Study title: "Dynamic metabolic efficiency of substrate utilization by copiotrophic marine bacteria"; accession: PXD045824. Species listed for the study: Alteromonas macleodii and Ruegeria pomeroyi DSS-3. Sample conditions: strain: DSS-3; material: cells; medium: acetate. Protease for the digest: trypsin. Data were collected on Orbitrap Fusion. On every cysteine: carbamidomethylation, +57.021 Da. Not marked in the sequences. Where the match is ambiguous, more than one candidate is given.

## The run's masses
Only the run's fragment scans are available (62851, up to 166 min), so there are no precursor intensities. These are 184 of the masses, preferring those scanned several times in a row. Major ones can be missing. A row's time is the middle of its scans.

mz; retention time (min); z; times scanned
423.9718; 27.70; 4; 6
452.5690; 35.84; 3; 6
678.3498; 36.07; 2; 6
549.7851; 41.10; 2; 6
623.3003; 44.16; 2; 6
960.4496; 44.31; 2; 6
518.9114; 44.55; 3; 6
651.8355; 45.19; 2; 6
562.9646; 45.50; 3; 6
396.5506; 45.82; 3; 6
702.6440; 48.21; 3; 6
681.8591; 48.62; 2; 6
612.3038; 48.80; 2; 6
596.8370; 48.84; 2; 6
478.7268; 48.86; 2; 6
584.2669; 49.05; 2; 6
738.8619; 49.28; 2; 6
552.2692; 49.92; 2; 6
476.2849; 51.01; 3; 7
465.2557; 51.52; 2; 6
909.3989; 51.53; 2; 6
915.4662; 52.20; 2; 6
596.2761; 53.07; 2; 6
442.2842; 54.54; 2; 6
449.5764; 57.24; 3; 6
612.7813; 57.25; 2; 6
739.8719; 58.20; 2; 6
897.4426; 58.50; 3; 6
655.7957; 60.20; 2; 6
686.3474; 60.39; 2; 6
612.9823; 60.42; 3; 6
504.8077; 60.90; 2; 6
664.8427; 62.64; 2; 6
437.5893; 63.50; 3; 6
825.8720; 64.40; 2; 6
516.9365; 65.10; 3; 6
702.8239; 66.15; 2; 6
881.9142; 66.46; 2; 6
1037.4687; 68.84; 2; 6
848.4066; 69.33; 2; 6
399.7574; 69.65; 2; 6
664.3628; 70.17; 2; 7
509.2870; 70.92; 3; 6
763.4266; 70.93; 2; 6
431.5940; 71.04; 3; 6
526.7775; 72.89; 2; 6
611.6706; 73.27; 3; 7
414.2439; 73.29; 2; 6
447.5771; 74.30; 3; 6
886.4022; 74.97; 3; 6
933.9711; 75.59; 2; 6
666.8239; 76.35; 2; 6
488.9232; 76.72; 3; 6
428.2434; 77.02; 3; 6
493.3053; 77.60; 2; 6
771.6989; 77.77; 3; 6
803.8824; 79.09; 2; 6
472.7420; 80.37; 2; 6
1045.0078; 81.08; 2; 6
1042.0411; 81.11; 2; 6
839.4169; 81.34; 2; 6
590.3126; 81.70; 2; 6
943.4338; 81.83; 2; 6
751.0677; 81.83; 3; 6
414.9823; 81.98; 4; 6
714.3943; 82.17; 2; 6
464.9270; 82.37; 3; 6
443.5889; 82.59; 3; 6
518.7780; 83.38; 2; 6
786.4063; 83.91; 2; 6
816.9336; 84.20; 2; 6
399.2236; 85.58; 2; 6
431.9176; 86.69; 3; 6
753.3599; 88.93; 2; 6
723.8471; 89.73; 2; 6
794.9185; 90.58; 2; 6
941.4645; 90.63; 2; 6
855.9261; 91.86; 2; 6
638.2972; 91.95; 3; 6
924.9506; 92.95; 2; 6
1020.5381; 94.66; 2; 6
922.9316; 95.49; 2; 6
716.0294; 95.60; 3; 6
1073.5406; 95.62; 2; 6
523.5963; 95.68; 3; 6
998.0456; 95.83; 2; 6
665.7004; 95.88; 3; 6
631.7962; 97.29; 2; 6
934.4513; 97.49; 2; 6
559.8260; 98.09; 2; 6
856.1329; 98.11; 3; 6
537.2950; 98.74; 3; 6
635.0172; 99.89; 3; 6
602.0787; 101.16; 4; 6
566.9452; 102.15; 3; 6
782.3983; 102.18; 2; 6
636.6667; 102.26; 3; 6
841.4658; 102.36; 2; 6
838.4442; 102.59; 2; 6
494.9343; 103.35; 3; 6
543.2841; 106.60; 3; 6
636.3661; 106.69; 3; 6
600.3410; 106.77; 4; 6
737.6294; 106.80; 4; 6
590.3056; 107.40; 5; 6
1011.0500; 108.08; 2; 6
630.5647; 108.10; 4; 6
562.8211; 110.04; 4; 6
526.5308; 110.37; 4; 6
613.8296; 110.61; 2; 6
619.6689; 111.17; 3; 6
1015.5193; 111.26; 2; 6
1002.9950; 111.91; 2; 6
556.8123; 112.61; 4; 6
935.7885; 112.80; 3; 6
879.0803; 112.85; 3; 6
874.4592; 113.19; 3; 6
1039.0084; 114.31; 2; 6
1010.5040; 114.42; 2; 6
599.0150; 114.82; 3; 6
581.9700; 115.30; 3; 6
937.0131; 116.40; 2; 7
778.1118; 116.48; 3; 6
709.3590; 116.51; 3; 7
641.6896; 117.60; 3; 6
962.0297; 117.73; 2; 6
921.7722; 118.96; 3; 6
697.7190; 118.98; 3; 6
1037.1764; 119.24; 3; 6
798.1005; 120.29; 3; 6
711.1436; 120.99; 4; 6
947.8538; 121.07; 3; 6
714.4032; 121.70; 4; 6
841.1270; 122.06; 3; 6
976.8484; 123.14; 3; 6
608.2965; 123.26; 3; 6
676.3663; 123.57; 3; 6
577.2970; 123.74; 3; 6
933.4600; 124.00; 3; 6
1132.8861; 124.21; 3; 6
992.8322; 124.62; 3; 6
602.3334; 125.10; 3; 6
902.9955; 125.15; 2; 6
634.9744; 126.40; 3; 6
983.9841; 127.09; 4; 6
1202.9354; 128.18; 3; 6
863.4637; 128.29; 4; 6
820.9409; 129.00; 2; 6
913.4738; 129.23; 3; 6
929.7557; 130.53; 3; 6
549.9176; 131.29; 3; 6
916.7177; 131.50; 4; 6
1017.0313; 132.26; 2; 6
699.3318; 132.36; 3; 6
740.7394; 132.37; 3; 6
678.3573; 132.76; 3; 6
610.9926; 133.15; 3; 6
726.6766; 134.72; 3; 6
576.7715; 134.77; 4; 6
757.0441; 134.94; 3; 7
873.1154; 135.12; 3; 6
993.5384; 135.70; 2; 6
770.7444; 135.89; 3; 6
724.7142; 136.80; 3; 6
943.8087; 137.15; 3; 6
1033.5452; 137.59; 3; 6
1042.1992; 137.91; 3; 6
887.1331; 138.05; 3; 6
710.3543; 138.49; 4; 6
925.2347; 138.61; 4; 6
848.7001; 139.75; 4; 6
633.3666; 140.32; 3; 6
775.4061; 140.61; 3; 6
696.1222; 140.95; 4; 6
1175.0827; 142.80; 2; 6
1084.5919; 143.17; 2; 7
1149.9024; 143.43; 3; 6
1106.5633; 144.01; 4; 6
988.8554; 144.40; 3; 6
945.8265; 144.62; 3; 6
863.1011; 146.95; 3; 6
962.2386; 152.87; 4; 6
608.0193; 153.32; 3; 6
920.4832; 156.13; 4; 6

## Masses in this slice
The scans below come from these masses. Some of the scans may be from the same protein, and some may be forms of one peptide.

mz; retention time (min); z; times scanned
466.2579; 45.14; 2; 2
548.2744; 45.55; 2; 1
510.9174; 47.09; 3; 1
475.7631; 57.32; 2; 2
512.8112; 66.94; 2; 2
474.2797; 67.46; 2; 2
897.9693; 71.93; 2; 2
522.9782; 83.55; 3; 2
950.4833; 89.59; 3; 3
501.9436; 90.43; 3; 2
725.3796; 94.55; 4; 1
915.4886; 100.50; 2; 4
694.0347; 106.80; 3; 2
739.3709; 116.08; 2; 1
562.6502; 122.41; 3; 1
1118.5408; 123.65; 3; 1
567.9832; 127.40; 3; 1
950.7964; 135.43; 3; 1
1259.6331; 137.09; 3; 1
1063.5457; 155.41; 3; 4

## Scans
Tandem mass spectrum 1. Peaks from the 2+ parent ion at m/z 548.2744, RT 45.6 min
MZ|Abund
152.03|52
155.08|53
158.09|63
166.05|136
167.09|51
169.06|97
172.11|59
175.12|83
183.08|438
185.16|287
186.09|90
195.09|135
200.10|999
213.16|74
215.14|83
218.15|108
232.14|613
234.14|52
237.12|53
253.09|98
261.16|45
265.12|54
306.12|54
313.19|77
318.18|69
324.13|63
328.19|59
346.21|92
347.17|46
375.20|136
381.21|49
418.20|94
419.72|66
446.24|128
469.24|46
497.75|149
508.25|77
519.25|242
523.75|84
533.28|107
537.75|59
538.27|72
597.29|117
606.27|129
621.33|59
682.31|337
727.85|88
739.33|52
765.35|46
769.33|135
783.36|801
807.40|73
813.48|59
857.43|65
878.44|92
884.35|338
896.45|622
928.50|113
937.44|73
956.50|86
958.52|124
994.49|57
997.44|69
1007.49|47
Ion assignments:
200.10	b2+
783.36	y7+
896.45	y8+
232.14	y2+
183.08	b2-NH3+
682.31	y6+
519.25	y5+
418.20	y4+
878.44	y8-H2O+
215.14	IT internal
175.12	y1+
313.19	b3+
158.09	y1-NH3+
172.11	a2+
265.12	TY internal
237.12	TY-CO internal
1007.49	y9-NH3+
347.17	y3+
765.35	y7-H2O+
Leading candidate: AQITYTADGR
Probability: 99%

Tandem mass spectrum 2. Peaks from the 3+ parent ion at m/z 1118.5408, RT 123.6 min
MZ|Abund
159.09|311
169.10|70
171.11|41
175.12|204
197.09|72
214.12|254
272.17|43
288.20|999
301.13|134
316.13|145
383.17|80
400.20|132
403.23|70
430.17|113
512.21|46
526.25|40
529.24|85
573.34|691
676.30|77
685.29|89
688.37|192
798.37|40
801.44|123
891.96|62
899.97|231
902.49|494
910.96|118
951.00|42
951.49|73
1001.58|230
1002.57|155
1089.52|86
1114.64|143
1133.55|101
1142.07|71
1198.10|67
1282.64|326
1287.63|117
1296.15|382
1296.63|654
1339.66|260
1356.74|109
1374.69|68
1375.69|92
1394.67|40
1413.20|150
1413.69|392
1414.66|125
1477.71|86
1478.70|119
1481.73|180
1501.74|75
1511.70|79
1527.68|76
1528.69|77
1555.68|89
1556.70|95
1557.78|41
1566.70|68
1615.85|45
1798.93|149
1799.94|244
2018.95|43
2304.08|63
Ion assignments: nothing assigned
Leading candidate: unknown

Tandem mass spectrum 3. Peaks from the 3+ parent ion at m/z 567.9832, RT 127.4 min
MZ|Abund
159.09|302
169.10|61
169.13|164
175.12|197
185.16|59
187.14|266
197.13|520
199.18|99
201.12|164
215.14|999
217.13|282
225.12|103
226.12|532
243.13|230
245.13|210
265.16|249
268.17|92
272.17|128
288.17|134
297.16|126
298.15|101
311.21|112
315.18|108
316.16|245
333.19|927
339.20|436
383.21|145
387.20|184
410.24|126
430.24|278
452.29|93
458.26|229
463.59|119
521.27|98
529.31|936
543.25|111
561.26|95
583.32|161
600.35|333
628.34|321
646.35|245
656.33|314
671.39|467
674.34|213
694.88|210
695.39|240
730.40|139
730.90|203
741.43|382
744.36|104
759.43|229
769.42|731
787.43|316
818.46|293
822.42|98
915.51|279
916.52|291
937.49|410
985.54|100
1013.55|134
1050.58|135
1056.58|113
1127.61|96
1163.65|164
Ion assignments:
937.49	y8+
787.43	y14++
695.39	y12-NH3++ isotope
694.88	y12-NH3++
1163.65	y10+
1050.58	y9+
288.17	y5++
410.24	b5+
297.16	b4+
521.27	b6-H2O+
1127.61	b11+
Leading candidate: AGAPLELIAQYPALM(ox)K
Probability: 90%

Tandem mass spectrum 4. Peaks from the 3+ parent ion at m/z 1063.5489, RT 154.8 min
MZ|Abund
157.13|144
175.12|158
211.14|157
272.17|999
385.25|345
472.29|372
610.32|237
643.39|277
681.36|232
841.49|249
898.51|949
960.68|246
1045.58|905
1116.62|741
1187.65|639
Ion assignments:
272.17	y2+
898.51	y9+
1045.58	y10+
1116.62	y11+
1187.65	y12+
472.29	y4+
385.25	y3+
841.49	y8+
610.32	b7-H2O+
681.36	b8-H2O+
175.12	y1+
211.14	LP internal
Leading candidate: ASIDGALAGAAVLDTSDSAAMLAAFGQAGISLPR
Probability: 90%

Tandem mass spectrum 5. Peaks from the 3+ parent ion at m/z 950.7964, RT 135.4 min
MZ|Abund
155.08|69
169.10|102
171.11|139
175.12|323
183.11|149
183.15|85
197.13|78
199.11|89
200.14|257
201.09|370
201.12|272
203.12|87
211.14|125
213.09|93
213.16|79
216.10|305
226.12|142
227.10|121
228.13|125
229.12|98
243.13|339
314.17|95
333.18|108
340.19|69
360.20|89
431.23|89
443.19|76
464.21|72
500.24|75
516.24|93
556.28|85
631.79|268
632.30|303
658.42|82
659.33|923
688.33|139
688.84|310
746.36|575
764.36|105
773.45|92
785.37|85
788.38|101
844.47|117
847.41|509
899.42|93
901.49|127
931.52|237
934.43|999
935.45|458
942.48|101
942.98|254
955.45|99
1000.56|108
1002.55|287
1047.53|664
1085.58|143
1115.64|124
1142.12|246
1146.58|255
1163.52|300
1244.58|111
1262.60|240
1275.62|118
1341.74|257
Ion assignments:
934.43	y9+
659.33	y6+
1047.53	y10+
746.36	y7+
847.41	y8+
201.09	AE internal
243.13	IE internal
175.12	y1+
1163.52	b11+
201.12	SI internal
200.14	a2+
1146.58	y11+
1262.60	b12+
183.11	SI-H2O internal
171.11	IG internal
228.13	b2+
1275.62	y12+
1244.58	b12-H2O+
229.12	EV internal
314.17	IEA internal
360.20	y3+
431.23	y4+
213.16	VI internal
Leading candidate: QVYSIGDAEAEVIEAEVLSTSPMAGQR
Probability: 99%

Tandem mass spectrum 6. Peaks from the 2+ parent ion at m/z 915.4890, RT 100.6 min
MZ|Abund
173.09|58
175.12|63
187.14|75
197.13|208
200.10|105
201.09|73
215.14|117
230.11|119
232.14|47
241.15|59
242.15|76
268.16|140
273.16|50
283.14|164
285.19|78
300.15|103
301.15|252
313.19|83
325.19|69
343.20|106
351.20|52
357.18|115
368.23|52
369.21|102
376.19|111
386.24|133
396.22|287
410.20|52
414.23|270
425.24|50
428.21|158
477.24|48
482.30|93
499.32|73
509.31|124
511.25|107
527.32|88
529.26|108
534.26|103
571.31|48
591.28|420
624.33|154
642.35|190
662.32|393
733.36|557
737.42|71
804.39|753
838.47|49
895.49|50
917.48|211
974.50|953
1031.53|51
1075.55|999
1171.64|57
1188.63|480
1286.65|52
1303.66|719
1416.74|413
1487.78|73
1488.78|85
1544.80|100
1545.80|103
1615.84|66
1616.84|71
Ion assignments:
1075.55	y13+
974.50	y12+
804.39	y10+
1303.66	y15+
733.36	y9+
1188.63	y14+
591.28	y7+
1416.74	y16+
662.32	y8+
396.22	b5-H2O+
414.23	b5+
301.15	TAGA internal
917.48	y11+
197.13	b2-H2O+
642.35	b7+
624.33	b7-H2O+
268.16	b3-H2O+
386.24	a5+
509.31	b6-H2O+
230.11	TAG internal
215.14	b2+
357.18	GALD internal
376.19	y4+
343.20	b4+
200.10	AGA internal
1545.80	y18+ isotope
300.15	ALD internal
534.26	y6+
1544.80	y18+
527.32	b6+
1488.78	y17+ isotope
313.19	AGAL internal
242.15	GAL internal
187.14	a2+
1487.78	y17+
499.32	a6+
1616.84	y19+ isotope
737.42	b8-H2O+
325.19	b4-H2O+
1615.84	y19+
175.12	y1+
173.09	TA internal
895.49	b10-H2O+
838.47	b9-H2O+
477.24	y5+
232.14	y2+
Leading candidate: LTAGALDLTGLAAAGGTGSGR
Probability: 99%

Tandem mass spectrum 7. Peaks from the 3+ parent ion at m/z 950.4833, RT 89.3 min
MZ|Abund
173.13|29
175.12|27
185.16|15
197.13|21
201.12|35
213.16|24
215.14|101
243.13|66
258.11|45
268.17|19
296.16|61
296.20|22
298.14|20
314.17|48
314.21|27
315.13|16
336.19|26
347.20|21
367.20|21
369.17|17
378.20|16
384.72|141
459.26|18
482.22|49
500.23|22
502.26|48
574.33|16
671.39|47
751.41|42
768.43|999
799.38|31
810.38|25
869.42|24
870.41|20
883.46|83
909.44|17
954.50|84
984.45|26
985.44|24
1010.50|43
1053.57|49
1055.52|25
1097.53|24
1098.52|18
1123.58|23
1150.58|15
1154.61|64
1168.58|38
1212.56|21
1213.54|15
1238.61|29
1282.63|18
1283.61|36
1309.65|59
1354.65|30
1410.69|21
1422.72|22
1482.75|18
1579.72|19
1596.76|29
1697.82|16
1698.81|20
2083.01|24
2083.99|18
Ion assignments:
768.43	y7+
384.72	y7++
215.14	a2+
954.50	y9+
883.46	y8+
243.13	b2+
1154.61	y11+
296.16	b3-H2O+
482.22	b5-H2O+
1053.57	y10+
314.17	b3+
671.39	y6+
258.11	AAD internal
751.41	y7-NH3+
201.12	VT internal
173.13	VT-CO internal
1596.76	b16+
175.12	y1+
336.19	y6++
1422.72	y14-NH3+
500.23	b5+
347.20	y3+
1410.69	b14+
367.20	b4-H2O+
1579.72	b16-NH3+
1282.63	b12+
574.33	y5+
315.13	GAAD internal
1150.58	b11-H2O+
Leading candidate: ELAADLDGNRLNGAADVTVADPPQVTAR
Probability: 99%

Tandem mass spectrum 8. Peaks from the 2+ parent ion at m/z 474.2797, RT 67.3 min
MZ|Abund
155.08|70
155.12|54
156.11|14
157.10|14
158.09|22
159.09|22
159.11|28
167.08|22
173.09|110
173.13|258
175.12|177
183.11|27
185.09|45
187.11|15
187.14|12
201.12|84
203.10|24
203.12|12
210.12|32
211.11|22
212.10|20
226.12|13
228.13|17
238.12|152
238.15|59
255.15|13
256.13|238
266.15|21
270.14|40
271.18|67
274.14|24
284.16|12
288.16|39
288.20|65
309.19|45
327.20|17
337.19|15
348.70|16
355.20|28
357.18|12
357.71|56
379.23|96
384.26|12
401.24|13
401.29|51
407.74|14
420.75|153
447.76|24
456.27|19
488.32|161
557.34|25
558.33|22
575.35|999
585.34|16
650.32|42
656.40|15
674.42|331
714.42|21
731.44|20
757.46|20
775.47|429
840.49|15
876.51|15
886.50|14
Ion assignments:
575.35	y5+
775.47	y7+
674.42	y6+
173.13	TV-CO internal
256.13	b3-H2O+
175.12	y1+
488.32	y4+
173.09	b2+
379.23	y7-H2O++
201.12	TV internal
155.08	b2-H2O+
271.18	y2-NH3+
288.20	y2+
401.29	y3+
185.09	TT-H2O internal
270.14	TVS-H2O internal
288.16	TVS internal
159.11	VS-CO internal
355.20	b4-H2O+
183.11	TV-H2O internal
557.34	y5-H2O+
203.10	TT internal
274.14	b3+
558.33	y5-NH3+
158.09	y1-NH3+
757.46	y7-H2O+
187.11	VS internal
876.51	y8+
656.40	y6-H2O+
401.24	SSIL internal
384.26	y3-NH3+
Leading candidate: ATTVSSILR
Probability: 99%

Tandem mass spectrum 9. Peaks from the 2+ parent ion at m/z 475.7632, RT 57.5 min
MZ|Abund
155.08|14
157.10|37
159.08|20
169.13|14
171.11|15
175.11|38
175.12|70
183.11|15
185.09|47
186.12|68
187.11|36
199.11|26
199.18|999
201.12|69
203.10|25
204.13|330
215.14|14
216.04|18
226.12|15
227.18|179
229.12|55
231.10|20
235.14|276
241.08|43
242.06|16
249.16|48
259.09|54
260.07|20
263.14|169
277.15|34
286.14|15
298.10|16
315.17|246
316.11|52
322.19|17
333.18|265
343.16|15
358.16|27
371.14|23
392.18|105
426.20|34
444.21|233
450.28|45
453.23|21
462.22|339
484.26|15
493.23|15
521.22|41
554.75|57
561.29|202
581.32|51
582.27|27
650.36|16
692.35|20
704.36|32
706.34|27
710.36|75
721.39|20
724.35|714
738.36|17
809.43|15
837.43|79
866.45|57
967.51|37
Ion assignments:
199.18	a2+
724.35	y6+
462.22	y4+
204.13	y2+
235.14	YV-CO internal
333.18	y3+
315.17	y3-H2O+
444.21	y4-H2O+
561.29	y5+
227.18	b2+
263.14	YV internal
392.18	YVE internal
837.43	y7+
201.12	VE-CO internal
186.12	y2-H2O+
229.12	VE internal
259.09	EE internal
316.11	EEG internal
249.16	IY-CO internal
241.08	EE-H2O internal
521.22	YVEE internal
187.11	y2-NH3+
277.15	IY internal
358.16	VEE internal
706.34	y6-H2O+
231.10	EE-CO internal
298.10	EEG-H2O internal
Leading candidate: LIYVEEGK
Probability: 99%

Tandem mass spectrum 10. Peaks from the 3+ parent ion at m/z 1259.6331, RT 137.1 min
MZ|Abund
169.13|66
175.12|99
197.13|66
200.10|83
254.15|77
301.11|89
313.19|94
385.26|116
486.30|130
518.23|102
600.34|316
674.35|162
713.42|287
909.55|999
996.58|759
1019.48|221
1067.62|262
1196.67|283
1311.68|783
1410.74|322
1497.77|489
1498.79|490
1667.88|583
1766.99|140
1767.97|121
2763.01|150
Ion assignments:
909.55	y8+
1311.68	y12+
996.58	y9+
1667.88	y16+
1497.77	y14+
1410.74	y13+
600.34	y5+
713.42	y6+
1196.67	y11+
1067.62	y10+
1019.48	b10+
674.35	b7+
1766.99	y17+
486.30	y4+
385.26	y3+
518.23	PSAFD internal
175.12	y1+
313.19	AQL internal
301.11	DGQ internal
200.10	QA internal
254.15	b3-H2O+
169.13	PV-CO internal
197.13	PV internal
Leading candidate: LSAPSAFDTETFMDGQAQLVGLSVDEASPVINTPLR
Probability: 90%

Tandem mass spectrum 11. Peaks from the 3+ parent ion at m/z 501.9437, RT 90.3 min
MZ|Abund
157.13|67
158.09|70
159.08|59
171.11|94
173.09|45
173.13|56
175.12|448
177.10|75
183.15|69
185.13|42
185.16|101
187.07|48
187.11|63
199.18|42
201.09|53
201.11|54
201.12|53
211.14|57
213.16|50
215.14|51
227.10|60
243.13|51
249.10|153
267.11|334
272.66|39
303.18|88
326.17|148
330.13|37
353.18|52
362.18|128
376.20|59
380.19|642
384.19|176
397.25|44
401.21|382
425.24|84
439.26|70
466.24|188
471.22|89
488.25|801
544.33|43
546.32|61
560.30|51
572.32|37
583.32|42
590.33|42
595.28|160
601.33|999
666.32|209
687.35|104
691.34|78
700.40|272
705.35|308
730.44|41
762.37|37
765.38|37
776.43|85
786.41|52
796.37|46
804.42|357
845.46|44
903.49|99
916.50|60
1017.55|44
Ion assignments:
601.33	y5+
488.25	y4+
380.19	b3+
175.12	y1+
401.21	y3+
804.42	b7+
267.11	b2+
705.35	b6+
700.40	y6+
384.19	y3-NH3+
249.10	b2-H2O+
326.17	PID internal
362.18	b3-H2O+
687.35	b6-H2O+
185.16	VI-CO internal
903.49	b8+
471.22	y4-NH3+
776.43	a7+
439.26	LPID internal
158.09	y1-NH3+
183.15	LP-CO internal
227.10	PE internal
211.14	LP internal
173.13	IS-CO internal
201.11	y3++
201.12	IS internal
353.18	b6++
786.41	b7-H2O+
213.16	VI internal
397.25	VISP internal
583.32	y5-H2O+
590.33	b5+
572.32	b5-H2O+
Leading candidate: EHLPIDVVISPER
Probability: 99%
Probably mixed in: IEEALGEVAEYAGR, 3+, precursor 502.92. Ions: b2+ 243.13, y3+ 303.18, y4+ 466.24, y5+ 595.28, y6+ 666.32, y7+ 765.38

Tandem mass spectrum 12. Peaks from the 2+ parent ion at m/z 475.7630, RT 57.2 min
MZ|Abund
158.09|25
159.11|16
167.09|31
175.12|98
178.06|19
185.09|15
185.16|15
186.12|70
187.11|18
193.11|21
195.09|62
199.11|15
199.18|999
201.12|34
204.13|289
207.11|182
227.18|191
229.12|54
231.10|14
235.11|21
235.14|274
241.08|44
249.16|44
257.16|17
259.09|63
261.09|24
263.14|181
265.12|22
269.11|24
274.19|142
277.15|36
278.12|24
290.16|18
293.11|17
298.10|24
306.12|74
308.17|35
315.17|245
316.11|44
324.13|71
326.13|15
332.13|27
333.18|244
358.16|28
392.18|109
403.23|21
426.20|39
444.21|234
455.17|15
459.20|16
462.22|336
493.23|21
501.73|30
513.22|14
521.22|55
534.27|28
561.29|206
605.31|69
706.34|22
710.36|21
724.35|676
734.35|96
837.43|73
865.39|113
Same precursor as scan 9 and at about the same time. Recurring here: scan 9's b2+, y2+, y3+, y4+, y5+, y6+ and y7+.
Ion assignments:
199.18	a2+
724.35	y6+
462.22	y4+
204.13	y2+
235.14	YV-CO internal
315.17	y3-H2O+
333.18	y3+
444.21	y4-H2O+
561.29	y5+
227.18	b2+
263.14	YV internal
392.18	YVE internal
837.43	y7+
186.12	y2-H2O+
259.09	EE internal
521.22	YVEE internal
229.12	VE internal
241.08	EE-H2O internal
249.16	IY-CO internal
316.11	EEG internal
277.15	IY internal
201.12	VE-CO internal
358.16	VEE internal
298.10	EEG-H2O internal
706.34	y6-H2O+
187.11	y2-NH3+
231.10	EE-CO internal
Leading candidate: LIYVEEGK
Probability: 99%

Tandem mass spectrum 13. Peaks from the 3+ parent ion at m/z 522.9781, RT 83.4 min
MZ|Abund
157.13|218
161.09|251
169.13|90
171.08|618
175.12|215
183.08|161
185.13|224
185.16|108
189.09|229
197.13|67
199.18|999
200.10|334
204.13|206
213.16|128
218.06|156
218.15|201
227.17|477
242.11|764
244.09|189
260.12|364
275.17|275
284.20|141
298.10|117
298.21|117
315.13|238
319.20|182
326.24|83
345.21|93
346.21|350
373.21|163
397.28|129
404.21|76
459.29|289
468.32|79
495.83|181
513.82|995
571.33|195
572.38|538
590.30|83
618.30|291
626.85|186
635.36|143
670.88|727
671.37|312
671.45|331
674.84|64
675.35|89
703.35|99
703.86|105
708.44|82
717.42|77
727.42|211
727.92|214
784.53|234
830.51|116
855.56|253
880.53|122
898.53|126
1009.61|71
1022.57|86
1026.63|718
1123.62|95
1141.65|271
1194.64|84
Ion assignments:
199.18	a2+
513.82	y9++
670.88	y12++
1026.63	y9+
227.17	b2+
1141.65	y10+
315.13	AQD internal
727.92	y13++ isotope
727.42	y13++
218.15	y2+
571.33	y10++
626.85	y11-NH3++
319.20	y3+
635.36	y11++
298.21	b3+
830.51	y7+
708.44	PVLRLE internal
717.42	y6+
Leading candidate: ILAQDPVLRLETAK
Probability: 99%

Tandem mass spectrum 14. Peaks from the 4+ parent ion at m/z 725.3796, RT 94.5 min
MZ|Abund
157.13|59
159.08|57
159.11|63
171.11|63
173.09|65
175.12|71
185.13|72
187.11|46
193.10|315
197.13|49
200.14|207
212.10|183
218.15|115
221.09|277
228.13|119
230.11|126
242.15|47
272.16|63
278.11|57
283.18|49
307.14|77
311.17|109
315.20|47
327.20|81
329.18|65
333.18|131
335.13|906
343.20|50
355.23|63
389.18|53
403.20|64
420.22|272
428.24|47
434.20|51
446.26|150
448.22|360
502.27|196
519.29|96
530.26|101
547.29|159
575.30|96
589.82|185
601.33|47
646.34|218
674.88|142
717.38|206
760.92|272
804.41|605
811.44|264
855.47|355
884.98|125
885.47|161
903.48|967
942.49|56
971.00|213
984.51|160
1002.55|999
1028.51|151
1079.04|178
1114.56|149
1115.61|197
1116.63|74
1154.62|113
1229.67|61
Ion assignments: nothing assigned
Leading candidate: unknown

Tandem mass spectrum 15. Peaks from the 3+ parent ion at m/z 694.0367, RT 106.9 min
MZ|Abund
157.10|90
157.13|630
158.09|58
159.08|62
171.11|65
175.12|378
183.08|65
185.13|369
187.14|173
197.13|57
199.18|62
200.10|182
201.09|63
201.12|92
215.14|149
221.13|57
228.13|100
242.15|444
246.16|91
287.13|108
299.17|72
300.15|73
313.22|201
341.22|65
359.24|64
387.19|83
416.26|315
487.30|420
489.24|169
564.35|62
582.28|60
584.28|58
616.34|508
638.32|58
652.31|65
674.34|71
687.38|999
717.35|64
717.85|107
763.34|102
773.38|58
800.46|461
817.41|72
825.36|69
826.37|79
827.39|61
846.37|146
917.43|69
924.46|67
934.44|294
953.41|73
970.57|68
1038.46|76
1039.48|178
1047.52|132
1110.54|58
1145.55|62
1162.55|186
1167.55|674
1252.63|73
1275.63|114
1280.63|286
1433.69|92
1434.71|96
Ion assignments:
687.38	y7+
1167.55	b12+
157.13	LA-CO internal
616.34	y6+
800.46	y8+
242.15	AGL internal
487.30	y5+
175.12	y1+
185.13	LA internal
416.26	y4+
1280.63	b13+
1039.48	b10+
187.14	a2+
215.14	b2+
246.16	y2+
1252.63	a13+
970.57	y10+
924.46	b9+
183.08	AE-H2O internal
171.11	GL internal
359.24	y3+
201.09	AE internal
564.35	b5+
584.28	b12++
158.09	y1-NH3+
197.13	b2-H2O+
Leading candidate: TIVLHGDGMDAGLLAEAGIAR
Probability: 90%

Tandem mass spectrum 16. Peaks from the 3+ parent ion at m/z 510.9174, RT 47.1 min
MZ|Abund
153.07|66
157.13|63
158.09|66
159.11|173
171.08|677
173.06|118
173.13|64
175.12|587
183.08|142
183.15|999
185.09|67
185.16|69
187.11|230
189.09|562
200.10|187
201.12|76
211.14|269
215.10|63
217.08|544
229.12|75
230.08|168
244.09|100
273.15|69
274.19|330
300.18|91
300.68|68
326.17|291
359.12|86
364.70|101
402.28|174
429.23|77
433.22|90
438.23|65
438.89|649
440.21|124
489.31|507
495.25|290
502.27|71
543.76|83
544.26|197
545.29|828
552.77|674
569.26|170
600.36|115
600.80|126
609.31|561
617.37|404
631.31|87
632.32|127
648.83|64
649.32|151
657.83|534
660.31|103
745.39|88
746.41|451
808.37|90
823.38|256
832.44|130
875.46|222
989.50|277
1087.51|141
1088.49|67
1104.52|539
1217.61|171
Ion assignments:
183.15	PL-CO internal
552.77	y9++
438.89	y11+++
175.12	y1+
189.09	a2+
609.31	y10++
217.08	b2+
1104.52	y9+
657.83	y11++
489.31	y4+
746.41	y6+
617.37	y5+
274.19	y2+
326.17	DPL internal
495.25	y8++
989.50	y8+
211.14	PL internal
875.46	y7+
544.26	y9-NH3++
402.28	y3+
1217.61	y10+
569.26	PLDNE internal
230.08	DN internal
649.32	y11-NH3++
1087.51	y9-NH3+
600.80	y10-NH3++
440.21	PLDN internal
364.70	y6-H2O++
244.09	NE internal
300.18	y5-H2O++
359.12	DNE internal
543.76	y9-H2O++
429.23	y7-H2O++
201.12	LD-CO internal
229.12	LD internal
300.68	y5-NH3++
158.09	y1-NH3+
438.23	y7++
648.83	y11-H2O++
Leading candidate: TDPLDNEEQSKVR
Probability: 99%

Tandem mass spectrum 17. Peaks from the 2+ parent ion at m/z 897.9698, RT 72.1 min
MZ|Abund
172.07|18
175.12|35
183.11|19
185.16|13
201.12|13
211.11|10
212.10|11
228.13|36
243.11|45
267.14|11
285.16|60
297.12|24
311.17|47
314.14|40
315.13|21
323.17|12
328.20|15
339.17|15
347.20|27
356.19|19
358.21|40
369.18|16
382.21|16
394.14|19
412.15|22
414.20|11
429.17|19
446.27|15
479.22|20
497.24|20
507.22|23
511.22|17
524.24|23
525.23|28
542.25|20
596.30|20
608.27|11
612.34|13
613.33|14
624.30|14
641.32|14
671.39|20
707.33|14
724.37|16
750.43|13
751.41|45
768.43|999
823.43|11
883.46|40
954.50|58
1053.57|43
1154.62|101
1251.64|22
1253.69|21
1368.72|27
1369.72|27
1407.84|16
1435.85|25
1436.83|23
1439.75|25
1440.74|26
Compared with scan 7, this peptide measures about 1054.50 Da lighter. Shared peaks include that scan's y1+, y3+, y6+, y7+, y8+, y9+, y10+ and y11+. Shifted by that mass: scan 7's b12+ to 228.13 (b2+ here), b14+ to 356.19 (b4+ here), b16+ to 542.25 (b6+ here).
Ion assignments:
768.43	y7+
1154.62	y11+
285.16	b3+
954.50	y9+
751.41	y7-NH3+
243.11	NGA internal
1053.57	y10+
314.14	NGAA internal
883.46	y8+
228.13	b2+
175.12	y1+
525.23	b6-NH3+
347.20	y3+
1369.72	y13+ isotope
1368.72	y13+
1440.74	y14+ isotope
1439.75	y14+
524.24	b6-H2O+
1253.69	y12+
671.39	y6+
542.25	b6+
356.19	b4+
183.11	VT-H2O internal
172.07	NG internal
339.17	b4-NH3+
328.20	a4+
446.27	y4+
624.30	b7-NH3+
201.12	VT internal
750.43	y7-H2O+
323.17	PPQ internal
267.14	b3-H2O+
823.43	b9-H2O+
211.11	b2-NH3+
Leading candidate: LNGAADVTVADPPQVTAR
Probability: 99%

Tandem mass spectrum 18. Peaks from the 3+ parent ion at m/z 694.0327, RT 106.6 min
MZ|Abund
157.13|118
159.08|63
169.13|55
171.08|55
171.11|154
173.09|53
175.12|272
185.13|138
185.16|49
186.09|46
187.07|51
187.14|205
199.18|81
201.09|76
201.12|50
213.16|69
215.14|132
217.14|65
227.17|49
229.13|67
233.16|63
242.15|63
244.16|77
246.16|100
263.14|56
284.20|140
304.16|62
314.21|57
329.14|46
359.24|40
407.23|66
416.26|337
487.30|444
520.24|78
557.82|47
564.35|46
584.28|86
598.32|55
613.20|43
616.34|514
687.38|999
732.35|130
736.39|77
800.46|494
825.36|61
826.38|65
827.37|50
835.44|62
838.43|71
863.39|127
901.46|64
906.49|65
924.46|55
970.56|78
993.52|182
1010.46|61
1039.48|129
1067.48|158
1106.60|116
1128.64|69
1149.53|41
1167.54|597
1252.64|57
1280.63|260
Same precursor as scan 15 and at about the same time. Shared peaks include that scan's y2+, y3+, y4+, y5+, y6+, y7+, y8+ and y10+.
Ion assignments:
687.38	y7+
1167.54	b12+
616.34	y6+
800.46	y8+
487.30	y5+
416.26	y4+
175.12	y1+
1280.63	b13+
187.14	a2+
171.11	GL internal
284.20	GLL internal
185.13	LA internal
215.14	b2+
1039.48	b10+
157.13	LA-CO internal
246.16	y2+
584.28	b12++
199.18	LL-CO internal
970.56	y10+
520.24	b10++
736.39	b7+
201.09	AE internal
213.16	IV internal
229.13	y2-NH3+
159.08	DA-CO internal
242.15	AGL internal
314.21	b3+
1252.64	a13+
598.32	y6-H2O+
924.46	b9+
173.09	AE-CO internal
187.07	DA internal
227.17	LL internal
185.16	IV-CO internal
329.14	AEAG internal
564.35	b5+
1149.53	b12-H2O+
359.24	y3+
Leading candidate: TIVLHGDGMDAGLLAEAGIAR
Probability: 99%

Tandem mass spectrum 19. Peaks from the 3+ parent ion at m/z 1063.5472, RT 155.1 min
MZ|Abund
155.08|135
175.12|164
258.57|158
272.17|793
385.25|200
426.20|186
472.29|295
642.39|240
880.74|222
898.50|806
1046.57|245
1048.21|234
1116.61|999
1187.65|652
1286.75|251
The same precursor as scan 4 and at about the same time. Recurring here: that scan's y1+, y2+, y3+, y4+, y9+, y11+ and y12+.
Ion assignments:
1116.61	y11+
898.50	y9+
272.17	y2+
1187.65	y12+
472.29	y4+
642.39	y6+
385.25	y3+
426.20	b5-H2O+
175.12	y1+
Leading candidate: ASIDGALAGAAVLDTSDSAAMLAAFGQAGISLPR
Probability: 60%

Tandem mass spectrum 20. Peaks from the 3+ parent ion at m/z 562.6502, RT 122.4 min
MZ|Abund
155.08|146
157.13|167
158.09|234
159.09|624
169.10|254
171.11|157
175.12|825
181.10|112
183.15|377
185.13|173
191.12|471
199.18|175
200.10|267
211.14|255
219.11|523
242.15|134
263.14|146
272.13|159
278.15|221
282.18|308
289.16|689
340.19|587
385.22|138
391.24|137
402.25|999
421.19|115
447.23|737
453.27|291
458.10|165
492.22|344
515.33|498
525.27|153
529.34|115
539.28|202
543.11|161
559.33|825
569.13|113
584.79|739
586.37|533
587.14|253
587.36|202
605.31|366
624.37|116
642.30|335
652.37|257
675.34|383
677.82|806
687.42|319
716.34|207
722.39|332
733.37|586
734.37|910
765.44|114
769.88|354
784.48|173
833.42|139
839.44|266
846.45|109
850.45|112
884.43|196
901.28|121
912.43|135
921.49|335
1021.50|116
Ion assignments:
559.33	y5+
921.49	y8+
722.39	y6+
200.10	b3+
652.37	b7+
278.15	y2+
539.28	b6+
833.42	y7-NH3+
391.24	y3+
624.37	a7+
765.44	b8+
850.45	y7+
Leading candidate: AGAPLELIAQYPALMK
Probability: 90%

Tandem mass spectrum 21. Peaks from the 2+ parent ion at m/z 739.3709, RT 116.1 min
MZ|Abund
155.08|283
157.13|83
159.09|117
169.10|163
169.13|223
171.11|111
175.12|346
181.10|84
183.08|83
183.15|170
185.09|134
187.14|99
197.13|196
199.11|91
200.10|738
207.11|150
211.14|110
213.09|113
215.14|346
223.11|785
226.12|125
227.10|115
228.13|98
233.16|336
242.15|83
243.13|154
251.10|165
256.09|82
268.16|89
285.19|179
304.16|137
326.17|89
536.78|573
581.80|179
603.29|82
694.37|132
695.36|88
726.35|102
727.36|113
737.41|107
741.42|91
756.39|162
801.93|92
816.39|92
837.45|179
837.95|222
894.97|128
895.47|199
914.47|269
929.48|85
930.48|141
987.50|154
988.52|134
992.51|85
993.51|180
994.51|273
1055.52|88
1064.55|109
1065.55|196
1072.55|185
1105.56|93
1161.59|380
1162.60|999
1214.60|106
Ion assignments:
223.11	a2+
175.12	y1+
251.10	b2+
816.39	y6+
929.48	y7+
Leading candidate: SYLNAIYSDLYR
Probability: 90%

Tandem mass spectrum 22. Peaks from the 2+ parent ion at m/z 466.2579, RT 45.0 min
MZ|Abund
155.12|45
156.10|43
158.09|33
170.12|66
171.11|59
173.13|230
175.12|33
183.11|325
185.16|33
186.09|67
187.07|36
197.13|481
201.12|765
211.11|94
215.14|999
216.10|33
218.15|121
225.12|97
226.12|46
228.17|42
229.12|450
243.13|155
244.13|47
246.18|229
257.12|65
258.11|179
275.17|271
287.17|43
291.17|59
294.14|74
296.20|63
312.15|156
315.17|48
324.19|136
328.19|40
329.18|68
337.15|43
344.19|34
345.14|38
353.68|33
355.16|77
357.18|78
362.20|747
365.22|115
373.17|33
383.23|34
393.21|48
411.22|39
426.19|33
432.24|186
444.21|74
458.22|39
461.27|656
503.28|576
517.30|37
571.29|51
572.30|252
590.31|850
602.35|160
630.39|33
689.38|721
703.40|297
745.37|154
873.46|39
Ion assignments:
201.12	a2+
503.28	y5+
229.12	b2+
703.40	y7+
246.18	y2+
432.24	y4+
258.11	AGE internal
602.35	y6+
312.15	b3-H2O+
211.11	b2-H2O+
357.18	VAGE internal
329.18	TVAG internal
228.17	y2-H2O+
411.22	b4-H2O+
Leading candidate: EVTVAGEVK
Probability: 95%
Probably mixed in: EIVEVSGAK, 2+, precursor 466.26. Ions: y2+ 218.15, b2+ 243.13, y3+ 275.17, y4+ 362.20, y5+ 461.27, y6+ 590.31, y7+ 689.38

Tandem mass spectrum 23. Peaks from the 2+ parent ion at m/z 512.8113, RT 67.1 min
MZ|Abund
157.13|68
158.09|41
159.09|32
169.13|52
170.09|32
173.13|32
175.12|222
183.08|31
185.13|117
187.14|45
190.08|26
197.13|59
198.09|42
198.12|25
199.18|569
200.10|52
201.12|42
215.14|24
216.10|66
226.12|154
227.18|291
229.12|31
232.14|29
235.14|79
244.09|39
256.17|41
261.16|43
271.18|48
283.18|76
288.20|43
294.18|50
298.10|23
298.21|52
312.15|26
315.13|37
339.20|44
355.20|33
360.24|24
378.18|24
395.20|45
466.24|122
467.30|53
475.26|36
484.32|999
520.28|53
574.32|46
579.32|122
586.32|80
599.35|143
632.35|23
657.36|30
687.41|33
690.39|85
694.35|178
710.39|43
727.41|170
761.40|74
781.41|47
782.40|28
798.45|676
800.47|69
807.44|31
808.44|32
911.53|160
Compared with scan 13, the neutral mass is about 542.30 Da lighter. Recurring here: that scan's b2+ and b3+. Shifted by that mass: scan 13's y6+ to 175.12 (y1+ here), y7+ to 288.20 (y2+ here), y9+ to 484.32 (y4+ here), y10+ to 599.35 (y5+ here).
Ion assignments:
484.32	y4+
798.45	y7+
199.18	a2+
227.18	b2+
175.12	y1+
727.41	y6+
911.53	y8+
599.35	y5+
185.13	LA internal
157.13	LA-CO internal
216.10	QD-CO internal
197.13	PV internal
467.30	y4-NH3+
169.13	PV-CO internal
298.21	b3+
200.10	AQ internal
271.18	y2-NH3+
288.20	y2+
710.39	y6-NH3+
158.09	y1-NH3+
244.09	QD internal
315.13	AQD internal
355.20	y6-H2O++
312.15	DPV internal
Leading candidate: ILAQDPVLR
Probability: 99%

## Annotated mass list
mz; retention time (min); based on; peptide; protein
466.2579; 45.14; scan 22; EVTVAGEVK; AsmA family protein (Q5LUV7)
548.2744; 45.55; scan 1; AQITYTADGR; AsmA family protein (Q5LUV7)
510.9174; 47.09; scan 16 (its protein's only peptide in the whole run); TDPLDNEEQSKVR; pssA (rests on one peptide)
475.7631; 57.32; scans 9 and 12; LIYVEEGK; AsmA family protein (Q5LUV7)
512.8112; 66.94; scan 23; ILAQDPVLR; AsmA family protein (Q5LUV7)
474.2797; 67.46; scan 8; ATTVSSILR; trkA
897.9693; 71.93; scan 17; LNGAADVTVADPPQVTAR; AsmA family protein (Q5LUV7)
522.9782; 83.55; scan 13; ILAQDPVLRLETAK; AsmA family protein (Q5LUV7)
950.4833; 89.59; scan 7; ELAADLDGNRLNGAADVTVADPPQVTAR; AsmA family protein (Q5LUV7)
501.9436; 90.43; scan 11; EHLPIDVVISPER; trkA
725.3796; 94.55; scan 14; unknown; -
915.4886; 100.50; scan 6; LTAGALDLTGLAAAGGTGSGR; AsmA family protein (Q5LUV7)
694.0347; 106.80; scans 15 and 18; TIVLHGDGMDAGLLAEAGIAR; trkA
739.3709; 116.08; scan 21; SYLNAIYSDLYR; trkA
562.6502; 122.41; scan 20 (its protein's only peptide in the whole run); AGAPLELIAQYPALMK; ArsC family protein (Q5LTY4) (rests on one peptide)
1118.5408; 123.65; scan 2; unknown; -
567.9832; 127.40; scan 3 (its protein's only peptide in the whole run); AGAPLELIAQYPALM(ox)K; ArsC family protein (Q5LTY4) (rests on one peptide)
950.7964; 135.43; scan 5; QVYSIGDAEAEVIEAEVLSTSPMAGQR; trkA
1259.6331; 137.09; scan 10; LSAPSAFDTETFMDGQAQLVGLSVDEASPVINTPLR; trkA
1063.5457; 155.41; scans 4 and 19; ASIDGALAGAAVLDTSDSAAMLAAFGQAGISLPR; AsmA family protein (Q5LUV7)

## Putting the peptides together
- Scans 1, 4, 6, 7, 9, 12, 13, 17, 22 and 23: 9 peptides of AsmA family protein (SPO0945, Q5LUV7). These scans cover residues 45-53, 105-118, 159-166, 237-270, 280-289 and 294-342 of its 645 residues. Scan 19 may belong here too.
- Scans 5, 8, 10, 11, 15, 18 and 21: 6 peptides of Trk system potassium uptake protein TrkA (trkA, Q5LRP2). These scans cover residues 103-114, 116-128, 138-173, 281-301, 356-364 and 373-399 of its 458 residues.